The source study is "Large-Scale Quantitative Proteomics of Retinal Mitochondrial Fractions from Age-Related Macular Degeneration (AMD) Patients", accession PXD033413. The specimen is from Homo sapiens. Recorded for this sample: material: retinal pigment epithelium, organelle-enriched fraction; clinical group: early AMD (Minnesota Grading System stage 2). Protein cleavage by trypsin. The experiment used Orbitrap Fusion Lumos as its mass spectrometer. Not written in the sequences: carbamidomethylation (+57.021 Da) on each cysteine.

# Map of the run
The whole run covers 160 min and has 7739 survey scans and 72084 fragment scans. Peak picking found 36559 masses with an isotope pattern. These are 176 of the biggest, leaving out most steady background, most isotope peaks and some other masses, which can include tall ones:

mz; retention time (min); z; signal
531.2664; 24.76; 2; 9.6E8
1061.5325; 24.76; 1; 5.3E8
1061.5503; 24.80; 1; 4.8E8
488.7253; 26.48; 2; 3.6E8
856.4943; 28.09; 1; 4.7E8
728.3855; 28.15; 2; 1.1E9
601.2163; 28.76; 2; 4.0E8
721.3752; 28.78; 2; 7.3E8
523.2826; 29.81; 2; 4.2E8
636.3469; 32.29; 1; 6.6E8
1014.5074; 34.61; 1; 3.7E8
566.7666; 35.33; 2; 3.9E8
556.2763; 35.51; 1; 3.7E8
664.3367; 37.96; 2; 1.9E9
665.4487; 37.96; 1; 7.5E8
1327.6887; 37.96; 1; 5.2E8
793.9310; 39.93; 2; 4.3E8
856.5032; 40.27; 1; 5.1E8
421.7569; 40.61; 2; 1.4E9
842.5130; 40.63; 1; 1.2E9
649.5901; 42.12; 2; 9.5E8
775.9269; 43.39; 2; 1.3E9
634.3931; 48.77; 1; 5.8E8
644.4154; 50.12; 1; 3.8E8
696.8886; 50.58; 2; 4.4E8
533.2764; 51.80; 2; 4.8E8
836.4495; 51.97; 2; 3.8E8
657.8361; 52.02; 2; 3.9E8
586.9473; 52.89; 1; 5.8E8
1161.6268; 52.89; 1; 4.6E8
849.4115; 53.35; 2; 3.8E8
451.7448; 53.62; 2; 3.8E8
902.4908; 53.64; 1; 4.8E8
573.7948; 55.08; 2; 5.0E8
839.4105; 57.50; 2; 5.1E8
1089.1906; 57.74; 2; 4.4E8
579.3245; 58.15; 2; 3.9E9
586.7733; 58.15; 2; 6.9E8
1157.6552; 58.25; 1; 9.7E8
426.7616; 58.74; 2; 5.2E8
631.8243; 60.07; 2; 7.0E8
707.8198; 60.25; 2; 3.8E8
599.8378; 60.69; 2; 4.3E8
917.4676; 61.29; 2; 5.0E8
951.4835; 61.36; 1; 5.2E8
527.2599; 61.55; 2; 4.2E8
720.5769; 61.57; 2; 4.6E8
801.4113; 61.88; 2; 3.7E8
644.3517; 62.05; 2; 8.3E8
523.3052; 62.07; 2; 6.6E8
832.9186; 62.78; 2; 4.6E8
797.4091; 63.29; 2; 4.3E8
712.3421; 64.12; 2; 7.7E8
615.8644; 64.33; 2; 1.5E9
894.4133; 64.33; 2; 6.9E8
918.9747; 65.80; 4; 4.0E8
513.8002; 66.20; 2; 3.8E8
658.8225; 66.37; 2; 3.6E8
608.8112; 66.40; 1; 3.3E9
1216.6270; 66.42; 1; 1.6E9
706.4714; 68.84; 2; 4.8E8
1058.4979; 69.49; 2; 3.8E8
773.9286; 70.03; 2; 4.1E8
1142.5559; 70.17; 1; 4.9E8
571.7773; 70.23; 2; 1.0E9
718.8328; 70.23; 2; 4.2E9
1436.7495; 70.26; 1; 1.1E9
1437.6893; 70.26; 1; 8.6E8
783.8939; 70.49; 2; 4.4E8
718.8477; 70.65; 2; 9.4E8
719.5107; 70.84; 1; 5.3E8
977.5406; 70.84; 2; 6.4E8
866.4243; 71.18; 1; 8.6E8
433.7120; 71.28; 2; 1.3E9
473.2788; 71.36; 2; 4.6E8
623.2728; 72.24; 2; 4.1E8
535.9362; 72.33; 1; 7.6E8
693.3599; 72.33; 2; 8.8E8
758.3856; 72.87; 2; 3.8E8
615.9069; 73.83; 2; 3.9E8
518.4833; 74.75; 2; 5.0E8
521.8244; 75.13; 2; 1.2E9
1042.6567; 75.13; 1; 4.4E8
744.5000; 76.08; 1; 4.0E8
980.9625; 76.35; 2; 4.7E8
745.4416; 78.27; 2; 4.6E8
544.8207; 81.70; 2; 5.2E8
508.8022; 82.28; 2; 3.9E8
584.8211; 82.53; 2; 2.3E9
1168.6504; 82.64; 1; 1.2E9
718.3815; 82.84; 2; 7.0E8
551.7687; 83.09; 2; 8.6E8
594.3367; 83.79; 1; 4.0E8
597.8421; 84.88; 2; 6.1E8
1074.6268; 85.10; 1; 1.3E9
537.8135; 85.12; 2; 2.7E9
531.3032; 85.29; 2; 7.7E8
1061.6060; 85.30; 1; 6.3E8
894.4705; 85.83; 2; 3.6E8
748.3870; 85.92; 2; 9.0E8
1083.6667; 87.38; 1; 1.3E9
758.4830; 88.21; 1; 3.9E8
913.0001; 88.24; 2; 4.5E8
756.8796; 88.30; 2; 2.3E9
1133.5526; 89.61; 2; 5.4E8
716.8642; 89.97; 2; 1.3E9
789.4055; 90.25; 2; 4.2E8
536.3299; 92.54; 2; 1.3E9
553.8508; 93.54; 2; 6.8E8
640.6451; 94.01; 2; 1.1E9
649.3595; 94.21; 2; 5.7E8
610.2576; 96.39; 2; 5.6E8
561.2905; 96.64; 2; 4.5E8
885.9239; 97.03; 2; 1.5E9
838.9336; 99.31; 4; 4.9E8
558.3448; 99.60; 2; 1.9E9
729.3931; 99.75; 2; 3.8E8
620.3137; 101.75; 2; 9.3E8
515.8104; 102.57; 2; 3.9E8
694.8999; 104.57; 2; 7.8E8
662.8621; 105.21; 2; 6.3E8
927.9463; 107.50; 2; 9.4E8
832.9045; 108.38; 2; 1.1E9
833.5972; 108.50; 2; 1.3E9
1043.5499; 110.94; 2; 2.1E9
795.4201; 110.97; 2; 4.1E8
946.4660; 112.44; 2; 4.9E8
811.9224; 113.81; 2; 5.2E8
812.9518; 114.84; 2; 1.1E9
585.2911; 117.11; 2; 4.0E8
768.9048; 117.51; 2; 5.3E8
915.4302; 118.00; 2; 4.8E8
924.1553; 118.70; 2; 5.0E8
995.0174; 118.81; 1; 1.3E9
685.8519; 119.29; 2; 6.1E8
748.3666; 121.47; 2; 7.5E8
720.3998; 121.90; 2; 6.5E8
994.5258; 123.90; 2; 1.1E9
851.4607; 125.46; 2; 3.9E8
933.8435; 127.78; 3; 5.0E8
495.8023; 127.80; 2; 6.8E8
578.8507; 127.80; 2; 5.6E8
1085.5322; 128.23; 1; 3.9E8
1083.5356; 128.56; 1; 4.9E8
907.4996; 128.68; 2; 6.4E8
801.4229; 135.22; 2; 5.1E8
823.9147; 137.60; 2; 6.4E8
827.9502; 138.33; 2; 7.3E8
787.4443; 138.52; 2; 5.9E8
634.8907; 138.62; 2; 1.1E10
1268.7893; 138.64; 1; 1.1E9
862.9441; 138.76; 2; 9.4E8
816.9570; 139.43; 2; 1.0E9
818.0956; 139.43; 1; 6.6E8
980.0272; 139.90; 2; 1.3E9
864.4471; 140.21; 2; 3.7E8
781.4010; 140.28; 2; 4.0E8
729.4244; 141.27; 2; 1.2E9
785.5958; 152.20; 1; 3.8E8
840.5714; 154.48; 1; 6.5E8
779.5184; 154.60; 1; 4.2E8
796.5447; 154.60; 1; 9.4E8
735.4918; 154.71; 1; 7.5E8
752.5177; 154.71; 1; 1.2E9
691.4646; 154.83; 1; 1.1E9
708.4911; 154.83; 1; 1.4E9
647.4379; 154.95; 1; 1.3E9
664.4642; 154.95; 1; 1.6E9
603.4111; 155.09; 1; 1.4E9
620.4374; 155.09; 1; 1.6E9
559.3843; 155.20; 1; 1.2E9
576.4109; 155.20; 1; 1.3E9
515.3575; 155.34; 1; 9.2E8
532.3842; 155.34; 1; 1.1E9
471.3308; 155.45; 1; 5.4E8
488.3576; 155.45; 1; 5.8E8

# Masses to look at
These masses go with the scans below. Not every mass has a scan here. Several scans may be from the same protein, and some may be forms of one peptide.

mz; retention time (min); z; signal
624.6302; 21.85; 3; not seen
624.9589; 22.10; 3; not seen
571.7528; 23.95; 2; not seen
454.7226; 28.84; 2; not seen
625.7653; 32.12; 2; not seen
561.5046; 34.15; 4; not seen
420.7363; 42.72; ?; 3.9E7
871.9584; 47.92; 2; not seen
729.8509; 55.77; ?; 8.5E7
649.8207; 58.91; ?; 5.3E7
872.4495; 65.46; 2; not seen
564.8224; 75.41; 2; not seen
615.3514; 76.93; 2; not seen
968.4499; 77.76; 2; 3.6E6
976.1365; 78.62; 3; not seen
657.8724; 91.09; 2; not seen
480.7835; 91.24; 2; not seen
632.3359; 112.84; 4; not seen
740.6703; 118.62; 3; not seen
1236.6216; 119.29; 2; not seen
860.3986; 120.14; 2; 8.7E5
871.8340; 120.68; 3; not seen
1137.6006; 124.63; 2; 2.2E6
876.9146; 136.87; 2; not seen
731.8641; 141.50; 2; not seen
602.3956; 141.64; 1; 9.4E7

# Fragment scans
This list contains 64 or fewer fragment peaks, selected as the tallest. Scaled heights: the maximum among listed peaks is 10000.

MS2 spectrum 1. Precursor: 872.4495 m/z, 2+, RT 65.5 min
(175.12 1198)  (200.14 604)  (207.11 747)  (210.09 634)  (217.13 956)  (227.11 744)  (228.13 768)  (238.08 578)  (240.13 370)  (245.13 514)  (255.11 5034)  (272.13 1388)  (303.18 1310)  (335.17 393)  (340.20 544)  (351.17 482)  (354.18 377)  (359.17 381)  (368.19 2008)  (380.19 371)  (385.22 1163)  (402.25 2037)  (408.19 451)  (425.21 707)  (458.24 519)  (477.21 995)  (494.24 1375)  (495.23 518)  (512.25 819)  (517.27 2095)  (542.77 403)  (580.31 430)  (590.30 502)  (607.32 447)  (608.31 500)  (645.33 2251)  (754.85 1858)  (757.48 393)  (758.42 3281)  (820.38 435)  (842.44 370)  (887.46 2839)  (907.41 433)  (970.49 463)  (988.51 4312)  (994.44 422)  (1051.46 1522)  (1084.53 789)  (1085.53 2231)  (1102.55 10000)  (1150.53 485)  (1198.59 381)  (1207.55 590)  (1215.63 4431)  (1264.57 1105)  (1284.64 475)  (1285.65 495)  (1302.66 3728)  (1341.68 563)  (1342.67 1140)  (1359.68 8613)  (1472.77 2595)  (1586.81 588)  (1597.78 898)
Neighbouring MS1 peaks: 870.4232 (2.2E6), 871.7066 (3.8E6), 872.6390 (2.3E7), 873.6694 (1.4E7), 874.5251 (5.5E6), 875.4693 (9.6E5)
Interpreted peaks: 175.12 -> y(1) +R | 303.18 -> y(2) +Q | 402.25 -> y(3) +V | 517.27 -> y(4) +D | 645.33 -> y(5) +Q | 758.42 -> y(6) +L | 887.46 -> y(7) +E | 988.51 -> y(8) +T | 1102.55 -> y(9) +N | 1215.63 -> y(10) +I | 1302.66 -> y(11) +S | 1359.68 -> y(12) +G | 1472.77 -> y(13) +L | 1586.81 -> y(14) +N | 272.13 -> b(2) +R[Deamidated]N | 385.22 -> b(3) +L | 1342.67 -> b(12) | 970.49 -> y(8)-H2O | 1084.53 -> y(9)-H2O | 1085.53 -> y(9)-NH3 | 542.77 -> y(9)-H2O++ | 1285.65 -> y(11)-NH3 | 1341.68 -> y(12)-H2O | 255.11 -> b(2)-NH3 | 368.19 -> b(3)-NH3 | 425.21 -> b(4)-NH3 | 512.25 -> b(5)-NH3 | 200.14 -> int NL-CO | 228.13 -> int NL
Likeliest peptide: R[Deamidated]NLGSINTELQDVQR, good, 90%

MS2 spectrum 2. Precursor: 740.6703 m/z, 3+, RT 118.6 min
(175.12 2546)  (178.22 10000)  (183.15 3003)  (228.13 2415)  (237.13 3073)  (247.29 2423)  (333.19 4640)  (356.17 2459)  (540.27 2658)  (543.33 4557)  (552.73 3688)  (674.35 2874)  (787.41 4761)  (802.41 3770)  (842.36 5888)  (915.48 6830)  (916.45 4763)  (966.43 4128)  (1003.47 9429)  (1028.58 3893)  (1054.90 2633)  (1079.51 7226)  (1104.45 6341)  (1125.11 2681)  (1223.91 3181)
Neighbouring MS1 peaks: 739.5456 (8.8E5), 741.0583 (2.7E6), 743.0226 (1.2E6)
Interpreted peaks: 333.19 -> y(2) +WK | 543.33 -> y(4) +PL | 787.41 -> y(6) +DE | 916.45 -> y(7) +E | 1003.47 -> y(8) +S | 356.17 -> b(3) +AFH | 842.36 -> b(7) | 1104.45 -> b(9) +FD | 552.73 -> b(9)++
Likeliest peptide: AFHGWNEFDISEDEPLWK, good, 90%

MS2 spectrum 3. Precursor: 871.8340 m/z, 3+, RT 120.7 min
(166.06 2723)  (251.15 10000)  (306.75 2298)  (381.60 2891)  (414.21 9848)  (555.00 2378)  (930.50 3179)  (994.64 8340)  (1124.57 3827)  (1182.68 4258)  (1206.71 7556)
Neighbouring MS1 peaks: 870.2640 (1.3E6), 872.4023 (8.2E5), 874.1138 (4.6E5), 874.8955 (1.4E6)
Interpreted peaks: 994.64 -> y(9) | 1206.71 -> y(11) +PD | 251.15 -> b(2) +IH | 414.21 -> b(3) +Y
Likeliest peptide: IHYPLPLPYQGKPDPVVLQGIIR, tentative, 60%; alternatively another sequence or form, tentative, 40%

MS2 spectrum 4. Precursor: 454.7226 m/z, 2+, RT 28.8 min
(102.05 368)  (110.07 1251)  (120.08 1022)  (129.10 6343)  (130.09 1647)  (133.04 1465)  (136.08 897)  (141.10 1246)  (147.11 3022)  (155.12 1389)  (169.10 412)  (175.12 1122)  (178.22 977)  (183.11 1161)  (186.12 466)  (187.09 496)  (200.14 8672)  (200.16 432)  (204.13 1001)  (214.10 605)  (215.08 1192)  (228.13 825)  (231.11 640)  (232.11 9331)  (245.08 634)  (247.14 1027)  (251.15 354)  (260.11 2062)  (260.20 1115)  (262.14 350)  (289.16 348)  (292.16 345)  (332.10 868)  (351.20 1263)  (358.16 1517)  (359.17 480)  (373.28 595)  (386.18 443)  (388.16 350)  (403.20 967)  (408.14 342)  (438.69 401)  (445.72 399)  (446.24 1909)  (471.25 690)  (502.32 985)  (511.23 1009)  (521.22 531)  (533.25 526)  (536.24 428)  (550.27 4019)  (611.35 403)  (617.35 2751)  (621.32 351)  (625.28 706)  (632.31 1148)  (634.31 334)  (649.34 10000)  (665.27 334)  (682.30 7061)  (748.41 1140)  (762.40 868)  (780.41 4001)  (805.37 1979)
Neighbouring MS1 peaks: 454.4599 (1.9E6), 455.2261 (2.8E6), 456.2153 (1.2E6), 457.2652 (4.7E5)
Interpreted peaks: 175.12 -> y(1) +R | 289.16 -> y(2) +N | 403.20 -> y(3) +N | 550.27 -> y(4) +F | 649.34 -> y(5) +V | 748.41 -> y(6) +V | 260.11 -> b(2) +CV | 359.17 -> b(3) +V | 386.18 -> y(3)-NH3 | 133.04 -> a(1) | 232.11 -> a(2) | 445.72 -> precursor-H2O++ | 120.08 -> immonium F
Likeliest peptide: CVVFNNR, firm, 99%

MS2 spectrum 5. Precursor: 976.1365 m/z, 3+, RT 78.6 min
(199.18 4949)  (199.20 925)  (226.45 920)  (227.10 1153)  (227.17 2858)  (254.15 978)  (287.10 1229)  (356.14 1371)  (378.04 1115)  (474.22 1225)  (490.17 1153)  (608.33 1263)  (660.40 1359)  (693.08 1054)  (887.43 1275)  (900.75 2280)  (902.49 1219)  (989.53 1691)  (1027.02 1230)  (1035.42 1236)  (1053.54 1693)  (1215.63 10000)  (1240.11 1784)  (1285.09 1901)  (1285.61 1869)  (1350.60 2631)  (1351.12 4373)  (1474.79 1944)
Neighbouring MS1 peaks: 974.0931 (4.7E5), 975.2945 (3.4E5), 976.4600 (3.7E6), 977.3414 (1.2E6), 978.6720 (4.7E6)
Interpreted peaks: 660.40 -> y(6) | 902.49 -> y(8) +NQ | 989.53 -> y(9) +S | 1215.63 -> y(11) +PE | 1027.02 -> y(18)++ | 1285.09 -> y(24)++ | 1350.60 -> y(25)++ +M | 227.17 -> b(2) +LI | 199.18 -> a(2) | 227.10 -> int PE
Likeliest peptide: LIMGGDDGDHFTITTHPESNQGILTTR, good, 90%

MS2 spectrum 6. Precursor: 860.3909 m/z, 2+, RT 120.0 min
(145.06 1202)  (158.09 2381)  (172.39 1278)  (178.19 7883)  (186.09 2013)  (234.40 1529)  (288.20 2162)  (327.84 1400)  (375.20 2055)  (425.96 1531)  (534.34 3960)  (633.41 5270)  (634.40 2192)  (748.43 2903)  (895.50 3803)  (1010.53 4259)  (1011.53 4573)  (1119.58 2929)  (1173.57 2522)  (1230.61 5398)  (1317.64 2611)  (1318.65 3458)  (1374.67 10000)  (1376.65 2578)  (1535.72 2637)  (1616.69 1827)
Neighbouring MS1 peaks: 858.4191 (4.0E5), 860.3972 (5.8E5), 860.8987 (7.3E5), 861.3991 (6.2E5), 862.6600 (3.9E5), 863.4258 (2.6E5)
Interpreted peaks: 288.20 -> y(2) +VR[Methyl] | 534.34 -> y(4) +FV | 633.41 -> y(5) +V | 748.43 -> y(6) +D | 895.50 -> y(7) +F | 1010.53 -> y(8) +D | 1230.61 -> y(10) +GY | 1317.64 -> y(11) +S | 1374.67 -> y(12) +G | 186.09 -> b(2) +NA | 158.09 -> a(2) | 145.06 -> int GS | 1011.53 -> y(8) isotope
Likeliest peptide: NACGSGYDFDVFVVR[Methyl], good, 85%; alternatively another sequence or form, speculative, 15%

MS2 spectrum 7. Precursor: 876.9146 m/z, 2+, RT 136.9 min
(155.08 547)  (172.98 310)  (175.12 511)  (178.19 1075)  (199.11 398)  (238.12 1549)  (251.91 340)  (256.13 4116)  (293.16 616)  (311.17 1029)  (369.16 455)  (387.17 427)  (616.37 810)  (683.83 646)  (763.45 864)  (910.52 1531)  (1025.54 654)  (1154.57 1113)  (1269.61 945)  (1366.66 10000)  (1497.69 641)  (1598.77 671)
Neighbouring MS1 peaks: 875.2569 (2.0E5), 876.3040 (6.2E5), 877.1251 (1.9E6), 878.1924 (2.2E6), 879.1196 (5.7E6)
Interpreted peaks: 175.12 -> y(1) +R | 616.37 -> y(5) | 763.45 -> y(6) +F | 910.52 -> y(7) +F | 1025.54 -> y(8) +D | 1154.57 -> y(9) +E | 1269.61 -> y(10) +D | 1366.66 -> y(11) +P | 683.83 -> y(11)++ | 1497.69 -> y(12) +M | 1598.77 -> y(13) +T | 155.08 -> b(2) +GP | 256.13 -> b(3) +T | 387.17 -> b(4) +M | 238.12 -> b(3)-H2O | 369.16 -> b(4)-H2O | 199.11 -> int PT
Likeliest peptide: GPTMPDEDFFSLIQR, firm, 99%

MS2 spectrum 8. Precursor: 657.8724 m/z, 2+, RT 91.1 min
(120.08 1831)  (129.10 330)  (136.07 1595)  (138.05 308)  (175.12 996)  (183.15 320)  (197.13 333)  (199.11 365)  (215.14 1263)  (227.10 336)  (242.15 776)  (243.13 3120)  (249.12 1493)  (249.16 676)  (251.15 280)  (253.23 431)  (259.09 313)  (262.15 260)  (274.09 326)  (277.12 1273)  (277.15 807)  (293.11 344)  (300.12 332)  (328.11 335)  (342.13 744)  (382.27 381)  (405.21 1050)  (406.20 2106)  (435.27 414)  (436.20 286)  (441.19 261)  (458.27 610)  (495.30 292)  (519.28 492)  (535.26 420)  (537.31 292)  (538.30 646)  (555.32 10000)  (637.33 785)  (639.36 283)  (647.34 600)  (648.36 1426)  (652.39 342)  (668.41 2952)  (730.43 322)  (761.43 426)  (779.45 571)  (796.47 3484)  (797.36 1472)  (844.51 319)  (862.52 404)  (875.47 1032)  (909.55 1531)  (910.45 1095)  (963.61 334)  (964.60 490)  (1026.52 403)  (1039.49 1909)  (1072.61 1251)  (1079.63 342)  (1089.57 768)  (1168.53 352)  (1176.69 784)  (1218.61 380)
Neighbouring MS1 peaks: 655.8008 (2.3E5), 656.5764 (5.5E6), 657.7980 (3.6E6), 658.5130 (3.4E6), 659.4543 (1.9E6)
Interpreted peaks: 175.12 -> y(1) +R | 262.15 -> y(2) +S | 458.27 -> y(4) +PV | 555.32 -> y(5) +P | 668.41 -> y(6) +I | 796.47 -> y(7) +Q | 909.55 -> y(8) +L | 1072.61 -> y(9) +Y | 243.13 -> b(2) +LE | 406.20 -> b(3) +Y | 519.28 -> b(4) +L | 647.34 -> b(5) +Q | 537.31 -> y(5)-H2O | 538.30 -> y(5)-NH3 | 215.14 -> a(2) | 197.13 -> int PV | 242.15 -> int LQ | 249.16 -> int YL-CO | 277.15 -> int YL | 293.11 -> int EY | 405.21 -> int YLQ | 136.07 -> immonium Y
Likeliest peptide: LEYLQIPPVSR, firm, 99%
Probably mixed in: FEELCSDLFR [z=2] - 277.12 -> b(2) | 435.27 -> y(3) | 637.33 -> y(5) | 797.36 -> y(6) | 910.45 -> y(7) | 1039.49 -> y(8) | 1168.53 -> y(9)

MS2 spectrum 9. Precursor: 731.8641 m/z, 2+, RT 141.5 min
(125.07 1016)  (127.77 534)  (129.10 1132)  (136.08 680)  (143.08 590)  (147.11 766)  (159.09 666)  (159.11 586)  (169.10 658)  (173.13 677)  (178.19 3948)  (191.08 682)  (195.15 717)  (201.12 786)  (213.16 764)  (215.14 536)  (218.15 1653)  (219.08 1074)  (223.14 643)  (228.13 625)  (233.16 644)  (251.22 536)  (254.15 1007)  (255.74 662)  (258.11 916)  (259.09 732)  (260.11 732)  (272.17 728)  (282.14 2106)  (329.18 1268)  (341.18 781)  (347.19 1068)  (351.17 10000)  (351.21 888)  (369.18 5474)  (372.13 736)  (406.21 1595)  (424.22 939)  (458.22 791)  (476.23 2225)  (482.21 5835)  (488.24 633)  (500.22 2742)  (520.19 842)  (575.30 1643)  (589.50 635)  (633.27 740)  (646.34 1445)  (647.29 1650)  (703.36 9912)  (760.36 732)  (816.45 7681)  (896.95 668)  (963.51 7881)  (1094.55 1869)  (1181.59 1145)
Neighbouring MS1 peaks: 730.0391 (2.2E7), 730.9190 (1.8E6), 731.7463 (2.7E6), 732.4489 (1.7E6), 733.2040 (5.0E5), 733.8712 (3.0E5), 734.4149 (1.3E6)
Interpreted peaks: 147.11 -> y(1) +K | 218.15 -> y(2) +A | 347.19 -> y(3) +E | 476.23 -> y(4) +E | 575.30 -> y(5) +V | 646.34 -> y(6) +A | 703.36 -> y(7) +G | 816.45 -> y(8) +L | 963.51 -> y(9) +F | 1094.55 -> y(10) +M | 1181.59 -> y(11) +S | 282.14 -> b(3) +[Gln->pyro-Glu]-QAV | 369.18 -> b(4) +S | 500.22 -> b(5) +M | 647.29 -> b(6) +F | 760.36 -> b(7) +L | 129.10 -> y(1)-H2O | 201.12 -> y(2)-NH3 | 329.18 -> y(3)-H2O | 458.22 -> y(4)-H2O | 351.17 -> b(4)-H2O | 482.21 -> b(5)-H2O | 254.15 -> a(3) | 341.18 -> a(4) | 191.08 -> int SM-CO | 219.08 -> int SM | 228.13 -> int GAV | 259.09 -> int EE
Likeliest peptide: [Gln->pyro-Glu]-QAVSMFLGAVEEAK, firm, 99%

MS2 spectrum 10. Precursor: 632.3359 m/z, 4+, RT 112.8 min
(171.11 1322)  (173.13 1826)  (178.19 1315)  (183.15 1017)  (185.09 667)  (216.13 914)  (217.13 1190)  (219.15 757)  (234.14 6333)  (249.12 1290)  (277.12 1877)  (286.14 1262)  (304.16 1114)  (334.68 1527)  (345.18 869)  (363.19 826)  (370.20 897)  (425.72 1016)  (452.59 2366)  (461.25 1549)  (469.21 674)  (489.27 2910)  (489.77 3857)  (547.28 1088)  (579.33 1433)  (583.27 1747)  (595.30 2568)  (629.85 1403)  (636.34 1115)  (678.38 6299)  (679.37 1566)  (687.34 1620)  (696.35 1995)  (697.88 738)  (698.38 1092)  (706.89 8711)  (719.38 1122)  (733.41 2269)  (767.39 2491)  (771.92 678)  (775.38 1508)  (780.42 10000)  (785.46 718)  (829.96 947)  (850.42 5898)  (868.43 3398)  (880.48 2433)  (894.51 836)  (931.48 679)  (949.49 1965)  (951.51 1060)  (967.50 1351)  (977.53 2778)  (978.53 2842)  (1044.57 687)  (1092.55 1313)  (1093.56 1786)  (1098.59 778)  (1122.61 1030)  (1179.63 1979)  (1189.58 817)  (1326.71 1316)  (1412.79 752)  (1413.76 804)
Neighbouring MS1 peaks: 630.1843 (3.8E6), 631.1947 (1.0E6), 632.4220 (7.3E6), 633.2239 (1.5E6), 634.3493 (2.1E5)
Interpreted peaks: 234.14 -> y(2) +SK | 363.19 -> y(3) +E | 775.38 -> y(7) | 931.48 -> y(8) +R | 1044.57 -> y(9) +L | 579.33 -> y(10)++ +L | 629.85 -> y(11)++ +T | 678.38 -> y(12)++ +P | 452.59 -> y(12)+++ | 1412.79 -> y(13) +G | 706.89 -> y(13)++ | 780.42 -> y(14)++ +F | 829.96 -> y(15)++ +V | 880.48 -> y(16)++ +T | 469.21 -> b(4) | 583.27 -> b(5) +N | 696.35 -> b(6) +L | 767.39 -> b(7) +A | 868.43 -> b(8) +T | 967.50 -> b(9) +V | 216.13 -> y(2)-H2O | 345.18 -> y(3)-H2O | 697.88 -> y(13)-H2O++ | 698.38 -> y(13)-NH3++ | 771.92 -> y(14)-NH3++ | 850.42 -> b(8)-H2O | 425.72 -> b(8)-H2O++ | 949.49 -> b(9)-H2O | 185.09 -> int PS
Likeliest peptide: MSLHNLATVFGPTLLRPSEVESK, firm, 99%

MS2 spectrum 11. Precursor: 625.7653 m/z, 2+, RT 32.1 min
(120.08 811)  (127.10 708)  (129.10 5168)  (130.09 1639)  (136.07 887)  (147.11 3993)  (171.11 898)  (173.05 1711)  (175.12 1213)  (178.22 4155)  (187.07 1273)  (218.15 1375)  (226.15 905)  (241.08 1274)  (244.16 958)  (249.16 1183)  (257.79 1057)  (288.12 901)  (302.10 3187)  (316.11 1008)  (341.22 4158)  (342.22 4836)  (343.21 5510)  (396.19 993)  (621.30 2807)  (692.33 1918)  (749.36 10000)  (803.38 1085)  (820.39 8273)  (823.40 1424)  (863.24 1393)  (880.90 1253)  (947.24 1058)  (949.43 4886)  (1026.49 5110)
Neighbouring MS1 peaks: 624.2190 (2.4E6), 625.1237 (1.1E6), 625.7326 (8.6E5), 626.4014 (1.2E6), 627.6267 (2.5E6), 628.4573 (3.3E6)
Interpreted peaks: 343.21 -> y(3) +GPR[Methyl] | 621.30 -> y(5) +YD | 692.33 -> y(6) +A | 749.36 -> y(7) +G | 820.39 -> y(8) +A | 949.43 -> y(9) +E | 173.05 -> b(2) +DG | 302.10 -> b(3) +E | 803.38 -> y(8)-NH3 | 187.07 -> int GE | 316.11 -> int GEE | 136.07 -> immonium Y
Likeliest peptide: DGEEAGAYDGPR[Methyl], tentative, 40%; alternatively DGEEAGAYD[Methyl]GPR, speculative, 30%; alternatively another sequence or form, speculative, 30%
These differ only in where the modification sits.

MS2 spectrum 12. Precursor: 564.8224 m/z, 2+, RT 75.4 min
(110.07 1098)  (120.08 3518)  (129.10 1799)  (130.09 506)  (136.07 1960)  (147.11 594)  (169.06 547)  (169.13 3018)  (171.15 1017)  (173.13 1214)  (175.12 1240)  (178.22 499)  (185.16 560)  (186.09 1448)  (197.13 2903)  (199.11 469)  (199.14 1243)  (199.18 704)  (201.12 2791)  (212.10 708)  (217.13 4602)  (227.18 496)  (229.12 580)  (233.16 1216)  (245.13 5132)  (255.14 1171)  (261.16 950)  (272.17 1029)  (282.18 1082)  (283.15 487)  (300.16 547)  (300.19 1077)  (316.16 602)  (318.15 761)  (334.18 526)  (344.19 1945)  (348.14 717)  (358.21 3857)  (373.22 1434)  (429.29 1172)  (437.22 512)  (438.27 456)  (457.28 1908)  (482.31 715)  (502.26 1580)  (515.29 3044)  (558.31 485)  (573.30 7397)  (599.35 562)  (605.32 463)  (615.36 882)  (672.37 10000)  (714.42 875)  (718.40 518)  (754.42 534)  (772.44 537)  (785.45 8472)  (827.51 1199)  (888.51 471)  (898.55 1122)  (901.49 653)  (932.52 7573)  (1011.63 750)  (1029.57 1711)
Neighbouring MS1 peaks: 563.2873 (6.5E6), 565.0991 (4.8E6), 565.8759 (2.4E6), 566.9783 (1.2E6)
Interpreted peaks: 175.12 -> y(1) +R | 272.17 -> y(2) +P | 373.22 -> y(3) +T | 502.26 -> y(4) +E | 573.30 -> y(5) +A | 672.37 -> y(6) +V | 785.45 -> y(7) +L | 932.52 -> y(8) +F | 1029.57 -> y(9) +P | 515.29 -> y(9)++ | 197.13 -> b(2) +VP | 344.19 -> b(3) +F | 457.28 -> b(4) +L | 255.14 -> y(2)-NH3 | 169.13 -> a(2) | 429.29 -> a(4) | 199.11 -> int TP | 217.13 -> int PF-CO | 233.16 -> int FL-CO | 245.13 -> int PF | 261.16 -> int FL | 300.16 -> int VAE | 358.21 -> int PFL | 120.08 -> immonium F
Likeliest peptide: VPFLVAETPR, firm, 99%

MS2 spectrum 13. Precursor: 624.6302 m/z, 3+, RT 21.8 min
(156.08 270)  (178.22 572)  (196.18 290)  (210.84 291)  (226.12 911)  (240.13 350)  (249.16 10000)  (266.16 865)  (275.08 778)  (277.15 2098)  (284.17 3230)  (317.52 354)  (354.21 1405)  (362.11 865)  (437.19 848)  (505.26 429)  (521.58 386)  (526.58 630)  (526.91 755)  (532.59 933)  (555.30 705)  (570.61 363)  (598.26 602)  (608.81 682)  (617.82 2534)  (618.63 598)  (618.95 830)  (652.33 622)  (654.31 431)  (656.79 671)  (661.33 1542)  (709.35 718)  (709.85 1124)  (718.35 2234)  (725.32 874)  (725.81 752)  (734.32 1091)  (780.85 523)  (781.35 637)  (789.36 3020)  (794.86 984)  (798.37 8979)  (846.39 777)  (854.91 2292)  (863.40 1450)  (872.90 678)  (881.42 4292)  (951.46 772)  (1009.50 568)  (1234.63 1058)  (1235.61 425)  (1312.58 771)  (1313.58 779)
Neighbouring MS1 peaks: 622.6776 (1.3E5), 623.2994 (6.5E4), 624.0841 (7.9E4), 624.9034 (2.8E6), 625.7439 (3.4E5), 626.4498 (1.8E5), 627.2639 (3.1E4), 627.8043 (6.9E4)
Interpreted peaks: 284.17 -> y(2) +HK | 555.30 -> y(4) +RD | 881.42 -> y(7) +PND | 505.26 -> y(8)++ +K | 1234.63 -> y(10) +PQ | 617.82 -> y(10)++ | 661.33 -> y(11)++ +S | 718.35 -> y(12)++ +N | 798.37 -> y(13)++ +C | 532.59 -> y(13)+++ | 854.91 -> y(14)++ +L | 277.15 -> b(2) +YL | 437.19 -> b(3) +C | 794.86 -> b(13)++ | 863.40 -> b(14)++ +H | 266.16 -> y(2)-H2O | 608.81 -> y(10)-H2O++ | 709.35 -> y(12)-H2O++ | 709.85 -> y(12)-NH3++ | 789.36 -> y(13)-H2O++ | 249.16 -> a(2) | 618.63 -> precursor-H2O+++ | 618.95 -> precursor-NH3+++ | 226.12 -> int PQ | 275.08 -> int CN | 354.21 -> int PQK | 362.11 -> int CNS
Likeliest peptide: YLCNSPQKPNDRDHK, firm, 99%

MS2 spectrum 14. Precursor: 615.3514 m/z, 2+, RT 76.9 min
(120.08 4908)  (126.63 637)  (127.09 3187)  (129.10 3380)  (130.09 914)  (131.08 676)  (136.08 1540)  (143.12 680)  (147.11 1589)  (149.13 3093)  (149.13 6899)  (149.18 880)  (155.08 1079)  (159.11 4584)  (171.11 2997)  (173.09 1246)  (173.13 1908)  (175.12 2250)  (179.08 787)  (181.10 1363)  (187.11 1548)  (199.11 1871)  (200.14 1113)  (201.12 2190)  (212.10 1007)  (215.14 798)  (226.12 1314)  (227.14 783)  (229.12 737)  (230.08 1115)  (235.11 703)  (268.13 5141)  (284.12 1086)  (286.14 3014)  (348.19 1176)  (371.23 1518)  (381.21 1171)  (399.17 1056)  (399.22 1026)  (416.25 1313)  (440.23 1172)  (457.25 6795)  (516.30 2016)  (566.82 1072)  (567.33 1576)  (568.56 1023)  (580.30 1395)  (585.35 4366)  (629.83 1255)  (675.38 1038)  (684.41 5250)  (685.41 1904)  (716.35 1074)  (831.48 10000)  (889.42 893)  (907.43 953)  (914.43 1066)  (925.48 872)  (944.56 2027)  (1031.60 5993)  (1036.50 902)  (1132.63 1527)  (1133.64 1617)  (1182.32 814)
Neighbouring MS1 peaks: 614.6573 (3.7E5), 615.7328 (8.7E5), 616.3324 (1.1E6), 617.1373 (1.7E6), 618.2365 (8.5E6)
Interpreted peaks: 175.12 -> y(1) +R | 457.25 -> y(4) +PQG | 585.35 -> y(5) +K | 684.41 -> y(6) +V | 831.48 -> y(7) +F | 416.25 -> y(7)++ | 944.56 -> y(8) +I | 1031.60 -> y(9) +S | 516.30 -> y(9)++ | 566.82 -> y(10)++ +T | 199.11 -> b(2) +PT | 286.14 -> b(3) +S | 399.22 -> b(4) +I | 440.23 -> y(4)-NH3 | 181.10 -> b(2)-H2O | 268.13 -> b(3)-H2O | 381.21 -> b(4)-H2O | 171.11 -> a(2) | 371.23 -> a(4) | 173.13 -> int SI-CO | 201.12 -> int SI | 226.12 -> int PQ | 348.19 -> int SIF | 120.08 -> immonium F
Likeliest peptide: PTSIFVKPQGR, firm, 99%

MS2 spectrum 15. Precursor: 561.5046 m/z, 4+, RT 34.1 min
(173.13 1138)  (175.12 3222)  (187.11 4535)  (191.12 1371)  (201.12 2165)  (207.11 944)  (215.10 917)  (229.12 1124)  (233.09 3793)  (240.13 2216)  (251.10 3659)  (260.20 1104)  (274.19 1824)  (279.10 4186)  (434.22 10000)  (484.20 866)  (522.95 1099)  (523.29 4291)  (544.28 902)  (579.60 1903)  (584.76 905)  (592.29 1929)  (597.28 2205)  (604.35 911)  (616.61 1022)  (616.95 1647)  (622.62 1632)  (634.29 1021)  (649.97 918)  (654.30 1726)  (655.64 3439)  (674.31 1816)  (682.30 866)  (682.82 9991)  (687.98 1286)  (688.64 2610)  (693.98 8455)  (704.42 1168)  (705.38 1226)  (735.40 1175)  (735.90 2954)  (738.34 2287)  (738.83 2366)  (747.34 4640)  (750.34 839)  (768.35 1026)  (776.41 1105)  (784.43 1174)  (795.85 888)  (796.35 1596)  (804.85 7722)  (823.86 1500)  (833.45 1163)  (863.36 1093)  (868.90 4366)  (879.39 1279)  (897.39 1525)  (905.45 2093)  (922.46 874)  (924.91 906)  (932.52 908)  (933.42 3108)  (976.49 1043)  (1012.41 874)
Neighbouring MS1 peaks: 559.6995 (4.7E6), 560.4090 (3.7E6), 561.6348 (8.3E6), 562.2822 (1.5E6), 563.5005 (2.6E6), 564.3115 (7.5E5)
Interpreted peaks: 175.12 -> y(1) +R | 274.19 -> y(2) +V | 434.22 -> y(3) +C | 597.28 -> y(4) +Y | 654.30 -> y(5) +G | 768.35 -> y(6) +N | 897.39 -> y(7) +E | 1012.41 -> y(8) +D | 584.76 -> y(9)++ +R | 634.29 -> y(10)++ +V | 682.82 -> y(11)++ +P | 747.34 -> y(12)++ +E | 804.85 -> y(13)++ +D | 868.90 -> y(14)++ +K | 579.60 -> y(14)+++ | 933.42 -> y(15)++ +E | 622.62 -> y(15)+++ | 655.64 -> y(16)+++ +V | 693.98 -> y(17)+++ +D | 279.10 -> b(2) +YD | 738.34 -> b(12)++ | 823.86 -> b(14)++ +NG | 674.31 -> y(11)-NH3++ | 738.83 -> y(12)-NH3++ | 795.85 -> y(13)-H2O++ | 924.91 -> y(15)-NH3++ | 251.10 -> a(2) | 187.11 -> int DV-CO | 201.12 -> int VE-CO | 215.10 -> int DV | 229.12 -> int VE | 796.35 -> y(13)-H2O++ isotope
Likeliest peptide: YDVEKDEPVRDENGYCVR, firm, 99%

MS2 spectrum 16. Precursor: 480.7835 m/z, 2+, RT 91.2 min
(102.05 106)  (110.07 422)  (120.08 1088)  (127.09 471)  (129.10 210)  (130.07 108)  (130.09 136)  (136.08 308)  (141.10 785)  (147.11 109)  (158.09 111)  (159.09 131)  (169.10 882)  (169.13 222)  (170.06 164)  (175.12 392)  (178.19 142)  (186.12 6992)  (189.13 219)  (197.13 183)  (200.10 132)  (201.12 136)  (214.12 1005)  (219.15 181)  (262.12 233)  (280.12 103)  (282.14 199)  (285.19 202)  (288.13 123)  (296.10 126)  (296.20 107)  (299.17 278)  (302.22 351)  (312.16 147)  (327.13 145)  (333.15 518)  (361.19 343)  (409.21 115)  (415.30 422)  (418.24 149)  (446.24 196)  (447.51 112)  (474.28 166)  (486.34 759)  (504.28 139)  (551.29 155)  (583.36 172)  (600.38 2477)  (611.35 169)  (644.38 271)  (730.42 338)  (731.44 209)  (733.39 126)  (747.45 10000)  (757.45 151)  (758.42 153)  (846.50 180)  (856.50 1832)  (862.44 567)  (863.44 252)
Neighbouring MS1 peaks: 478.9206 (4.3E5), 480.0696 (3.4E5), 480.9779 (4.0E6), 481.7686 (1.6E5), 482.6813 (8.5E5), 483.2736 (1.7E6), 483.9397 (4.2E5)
Interpreted peaks: 147.11 -> y(1) +K | 600.38 -> y(5) | 747.45 -> y(6) +F | 214.12 -> b(2) +NV | 361.19 -> b(3) +F | 129.10 -> y(1)-H2O | 130.09 -> y(1)-NH3 | 583.36 -> y(5)-NH3 | 730.42 -> y(6)-NH3 | 186.12 -> a(2) | 201.12 -> int SL | 120.08 -> immonium F
Likeliest peptide: NVFPRSLK, good, 95%

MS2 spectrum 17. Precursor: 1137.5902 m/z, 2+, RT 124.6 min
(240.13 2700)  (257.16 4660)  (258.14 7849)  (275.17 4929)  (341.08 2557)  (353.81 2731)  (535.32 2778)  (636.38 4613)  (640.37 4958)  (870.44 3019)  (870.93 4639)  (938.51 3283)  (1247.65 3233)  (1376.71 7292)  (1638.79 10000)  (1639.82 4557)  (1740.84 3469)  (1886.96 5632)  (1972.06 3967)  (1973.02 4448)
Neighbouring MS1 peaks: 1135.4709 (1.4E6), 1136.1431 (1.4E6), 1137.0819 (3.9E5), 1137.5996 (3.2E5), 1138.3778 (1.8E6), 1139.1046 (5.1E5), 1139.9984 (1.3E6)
Interpreted peaks: 275.17 -> y(2) +QK | 535.32 -> y(4) +FI | 636.38 -> y(5) +T | 640.37 -> b(6) | 1376.71 -> b(12) | 1638.79 -> b(14) +FD | 870.44 -> b(15)++ +T | 1886.96 -> b(16) +F | 257.16 -> y(2)-H2O | 258.14 -> y(2)-NH3
Likeliest peptide: VPTVSRPYSFIEFDTFIQK, good, 90%

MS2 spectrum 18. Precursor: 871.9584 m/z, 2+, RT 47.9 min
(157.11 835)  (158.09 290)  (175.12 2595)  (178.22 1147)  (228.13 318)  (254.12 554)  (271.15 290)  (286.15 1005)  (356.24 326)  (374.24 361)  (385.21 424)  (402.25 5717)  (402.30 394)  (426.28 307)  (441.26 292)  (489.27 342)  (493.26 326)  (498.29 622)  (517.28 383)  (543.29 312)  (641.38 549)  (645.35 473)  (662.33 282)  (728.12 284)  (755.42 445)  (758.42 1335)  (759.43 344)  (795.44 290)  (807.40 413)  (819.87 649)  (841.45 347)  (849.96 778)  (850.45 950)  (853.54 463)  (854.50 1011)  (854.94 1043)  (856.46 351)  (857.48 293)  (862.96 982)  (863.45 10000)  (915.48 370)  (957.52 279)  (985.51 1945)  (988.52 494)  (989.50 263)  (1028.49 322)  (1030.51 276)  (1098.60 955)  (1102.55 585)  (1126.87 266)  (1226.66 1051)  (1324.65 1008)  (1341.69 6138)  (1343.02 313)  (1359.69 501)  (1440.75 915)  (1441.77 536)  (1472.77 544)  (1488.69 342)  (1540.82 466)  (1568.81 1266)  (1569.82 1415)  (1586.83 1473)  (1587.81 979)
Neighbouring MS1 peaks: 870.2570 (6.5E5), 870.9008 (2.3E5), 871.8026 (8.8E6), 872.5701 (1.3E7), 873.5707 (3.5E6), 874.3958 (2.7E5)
Against scan 1, this peptide measures about 0.98 Da lighter. Recurring here: scan 1's y(3), y(4), y(6), y(8), y(9), y(12), y(13) and y(14). Shifted by that mass: that scan's b(2) to 271.15, b(12) to 1341.69.
Interpreted peaks: 175.12 -> y(1) +R | 402.25 -> y(3) +VQ | 517.28 -> y(4) +D | 758.42 -> y(6) +LQ | 988.52 -> y(8) +TE | 1102.55 -> y(9) +N | 1359.69 -> y(12) +GSI | 1472.77 -> y(13) +L | 1586.83 -> y(14) +N | 271.15 -> b(2) +RN | 441.26 -> b(4) +LG | 641.38 -> b(6) +SI | 755.42 -> b(7) +N | 856.46 -> b(8) +T | 985.51 -> b(9) +E | 493.26 -> b(9)++ | 1098.60 -> b(10) +L | 1226.66 -> b(11) +Q | 1341.69 -> b(12) +D | 1440.75 -> b(13) +V | 1568.81 -> b(14) +Q | 157.11 -> y(1)-H2O | 158.09 -> y(1)-NH3 | 286.15 -> y(2)-NH3 | 385.21 -> y(3)-NH3 | 1569.82 -> y(14)-NH3 | 254.12 -> b(2)-NH3 | 1324.65 -> b(12)-NH3 | 662.33 -> b(12)-H2O++ | 356.24 -> a(3) | 957.52 -> a(9) | 1540.82 -> a(14) | 862.96 -> precursor-H2O++ | 863.45 -> precursor-NH3++ | 228.13 -> int NL
Likeliest peptide: RNLGSINTELQDVQR, firm, 99%

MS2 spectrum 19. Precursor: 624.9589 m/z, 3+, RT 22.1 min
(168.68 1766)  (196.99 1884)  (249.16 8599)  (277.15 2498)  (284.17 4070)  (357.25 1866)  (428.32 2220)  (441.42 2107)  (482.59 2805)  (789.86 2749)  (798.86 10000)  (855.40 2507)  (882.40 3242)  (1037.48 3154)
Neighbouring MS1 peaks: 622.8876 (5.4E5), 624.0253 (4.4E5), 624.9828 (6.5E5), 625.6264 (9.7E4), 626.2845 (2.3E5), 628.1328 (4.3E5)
Compared with scan 13, the neutral mass is about 0.99 Da heavier. Shared peaks include that scan's b(2) and y(2). Moved by the same mass, divided by the ion's charge: scan 13's y(7) to 882.40, y(13)++ to 798.86, y(14)++ to 855.40.
Interpreted peaks: 284.17 -> y(2) +HK | 882.40 -> y(7) | 798.86 -> y(13)++ | 855.40 -> y(14)++ +L | 277.15 -> b(2) +YL | 789.86 -> y(13)-H2O++ | 249.16 -> a(2)
Likeliest peptide: YLCNSPQKPNDR[Deamidated]DHK, fair, 70%; alternatively YLCNSPQKPN[Deamidated]DRDHK, speculative, 10%; alternatively another sequence or form, speculative, 20%
These differ only in where the modification sits.

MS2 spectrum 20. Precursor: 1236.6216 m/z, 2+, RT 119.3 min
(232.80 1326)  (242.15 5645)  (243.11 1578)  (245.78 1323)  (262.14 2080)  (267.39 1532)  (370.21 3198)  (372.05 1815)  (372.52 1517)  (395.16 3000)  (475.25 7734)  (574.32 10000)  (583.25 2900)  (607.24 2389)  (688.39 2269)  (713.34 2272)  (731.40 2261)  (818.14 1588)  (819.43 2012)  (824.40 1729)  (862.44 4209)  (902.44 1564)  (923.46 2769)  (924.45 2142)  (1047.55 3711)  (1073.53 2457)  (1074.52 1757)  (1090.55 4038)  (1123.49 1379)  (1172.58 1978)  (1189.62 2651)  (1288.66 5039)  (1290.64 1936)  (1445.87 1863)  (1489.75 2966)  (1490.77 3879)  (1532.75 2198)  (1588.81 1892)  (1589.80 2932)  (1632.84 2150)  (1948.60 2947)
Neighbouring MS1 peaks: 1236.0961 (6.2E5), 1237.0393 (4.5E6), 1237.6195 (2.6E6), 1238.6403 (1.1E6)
Interpreted peaks: 262.14 -> y(2) +DK | 475.25 -> y(4) +NV | 574.32 -> y(5) +V | 731.40 -> y(6) +R[Deamidated] | 862.44 -> y(7) +M | 1090.55 -> y(9) +DI | 1189.62 -> y(10) +V | 1532.75 -> y(13) +DEV | 242.15 -> b(2) +LQ | 370.21 -> b(3) +Q | 1073.53 -> y(9)-NH3 | 1172.58 -> y(10)-NH3 | 824.40 -> b(7)-NH3 | 923.46 -> b(8)-NH3 | 243.11 -> int QN
Likeliest peptide: LQQTQNQVDEVVDIMR[Deamidated]VNVDK, good, 90%

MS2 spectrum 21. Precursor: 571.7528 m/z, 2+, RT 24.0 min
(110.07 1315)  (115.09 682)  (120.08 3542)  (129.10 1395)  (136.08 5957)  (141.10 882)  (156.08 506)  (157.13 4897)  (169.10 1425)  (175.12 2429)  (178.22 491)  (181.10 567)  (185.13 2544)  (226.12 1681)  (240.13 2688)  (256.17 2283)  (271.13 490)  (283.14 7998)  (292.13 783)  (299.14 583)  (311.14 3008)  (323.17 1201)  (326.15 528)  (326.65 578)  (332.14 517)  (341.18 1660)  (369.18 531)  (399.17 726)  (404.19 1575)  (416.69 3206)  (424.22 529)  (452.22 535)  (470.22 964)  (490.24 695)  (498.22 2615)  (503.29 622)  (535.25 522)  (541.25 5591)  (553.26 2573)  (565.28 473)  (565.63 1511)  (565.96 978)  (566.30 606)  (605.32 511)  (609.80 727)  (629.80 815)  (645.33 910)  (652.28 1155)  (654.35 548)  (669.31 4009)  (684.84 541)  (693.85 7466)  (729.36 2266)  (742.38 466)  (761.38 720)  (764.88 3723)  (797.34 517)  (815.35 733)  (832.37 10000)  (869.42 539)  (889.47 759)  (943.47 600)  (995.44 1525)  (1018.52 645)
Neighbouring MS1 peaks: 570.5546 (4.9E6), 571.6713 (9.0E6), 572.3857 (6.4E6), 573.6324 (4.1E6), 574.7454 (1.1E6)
Interpreted peaks: 175.12 -> y(1) +R | 404.19 -> y(3) +ND | 541.25 -> y(4) +H | 271.13 -> y(4)++ | 669.31 -> y(5) +Q | 832.37 -> y(6) +Y | 416.69 -> y(6)++ | 995.44 -> y(7) +Y | 498.22 -> y(7)++ | 311.14 -> b(2) +FY | 652.28 -> y(5)-NH3 | 326.15 -> y(5)-H2O++ | 326.65 -> y(5)-NH3++ | 815.35 -> y(6)-NH3 | 283.14 -> a(2) | 292.13 -> int YQ | 110.07 -> immonium H | 120.08 -> immonium F | 136.08 -> immonium Y
Likeliest peptide: FYYQHNDR, firm, 99%

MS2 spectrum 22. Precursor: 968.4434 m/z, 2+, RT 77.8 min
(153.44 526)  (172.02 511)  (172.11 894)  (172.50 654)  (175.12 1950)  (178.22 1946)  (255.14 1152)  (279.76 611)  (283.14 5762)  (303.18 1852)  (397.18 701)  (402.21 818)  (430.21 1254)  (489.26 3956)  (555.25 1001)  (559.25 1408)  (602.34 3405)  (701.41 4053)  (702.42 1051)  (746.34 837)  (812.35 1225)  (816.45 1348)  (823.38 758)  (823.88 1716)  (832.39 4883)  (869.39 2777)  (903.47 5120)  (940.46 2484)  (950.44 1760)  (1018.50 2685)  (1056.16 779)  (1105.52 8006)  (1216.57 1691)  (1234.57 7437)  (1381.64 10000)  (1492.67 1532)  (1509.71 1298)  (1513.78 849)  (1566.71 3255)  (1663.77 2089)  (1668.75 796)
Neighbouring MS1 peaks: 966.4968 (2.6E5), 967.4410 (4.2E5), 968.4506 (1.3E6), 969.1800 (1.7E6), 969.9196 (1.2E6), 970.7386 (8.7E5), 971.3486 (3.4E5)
Interpreted peaks: 175.12 -> y(1) +R | 303.18 -> y(2) +Q | 489.26 -> y(3) +W | 602.34 -> y(4) +L | 701.41 -> y(5) +V | 903.47 -> y(7) +SD | 1018.50 -> y(8) +D | 1105.52 -> y(9) +S | 1234.57 -> y(10) +E | 1381.64 -> y(11) +F | 1509.71 -> y(12) +Q | 1566.71 -> y(13) +G | 1663.77 -> y(14) +P | 832.39 -> y(14)++ | 555.25 -> b(6) | 1216.57 -> y(10)-H2O | 1492.67 -> y(12)-NH3 | 746.34 -> y(12)-H2O++ | 823.38 -> y(14)-H2O++ | 823.88 -> y(14)-NH3++ | 283.14 -> int PGQ | 430.21 -> int PGQF | 559.25 -> int PGQFE
Likeliest peptide: ASNPGQFESDSDVLWQR, firm, 99%

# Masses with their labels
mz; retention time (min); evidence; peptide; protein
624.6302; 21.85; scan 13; YLCNSPQKPNDRDHK; SLC27A2
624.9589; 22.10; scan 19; YLCNSPQKPNDR[Deamidated]DHK (uncertain); SLC27A2, if the peptide is right
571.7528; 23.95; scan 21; FYYQHNDR; ENPP4
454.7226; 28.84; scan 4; CVVFNNR; ABHD3
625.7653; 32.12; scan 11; DGEEAGAYDGPR[Methyl] (only a guess); PDIA3, if the peptide is right
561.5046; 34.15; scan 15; YDVEKDEPVRDENGYCVR; SLC27A2
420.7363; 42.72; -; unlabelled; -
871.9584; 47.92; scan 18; RNLGSINTELQDVQR; SEC22B
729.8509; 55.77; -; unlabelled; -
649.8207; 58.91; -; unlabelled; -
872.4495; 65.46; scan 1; R[Deamidated]NLGSINTELQDVQR; SEC22B
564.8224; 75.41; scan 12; VPFLVAETPR; PRKAA1
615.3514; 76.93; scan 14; PTSIFVKPQGR; TRAPPC11
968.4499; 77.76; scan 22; ASNPGQFESDSDVLWQR; MYRF
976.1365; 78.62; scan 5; LIMGGDDGDHFTITTHPESNQGILTTR; CDH3
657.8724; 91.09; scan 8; LEYLQIPPVSR; DERL2
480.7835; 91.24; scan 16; NVFPRSLK; HEATR5B
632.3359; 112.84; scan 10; MSLHNLATVFGPTLLRPSEVESK; ABR
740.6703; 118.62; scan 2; AFHGWNEFDISEDEPLWK; ATP2C1
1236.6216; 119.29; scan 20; LQQTQNQVDEVVDIMR[Deamidated]VNVDK; VAMP3
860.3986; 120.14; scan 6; NACGSGYDFDVFVVR[Methyl]; NDUFV1
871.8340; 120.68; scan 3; IHYPLPLPYQGKPDPVVLQGIIR (uncertain); CCDC61, if the peptide is right
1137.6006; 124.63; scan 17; VPTVSRPYSFIEFDTFIQK; SEC22B
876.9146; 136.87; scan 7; GPTMPDEDFFSLIQR; GPSM1
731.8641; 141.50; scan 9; [Gln->pyro-Glu]-QAVSMFLGAVEEAK; ALDH7A1
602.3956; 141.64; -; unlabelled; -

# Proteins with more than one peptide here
- Scans 1, 17 and 18: 2 peptides of Vesicle-trafficking protein SEC22b (SEC22B, O75396). These scans cover residues 103-121 and 133-147 of its 215 residues.
- Scans 13 and 15: 2 peptides of Long-chain fatty acid transport protein 2 (SLC27A2, O14975). These scans cover residues 318-332 and 399-416 of its 620 residues. Scan 19 may belong here too.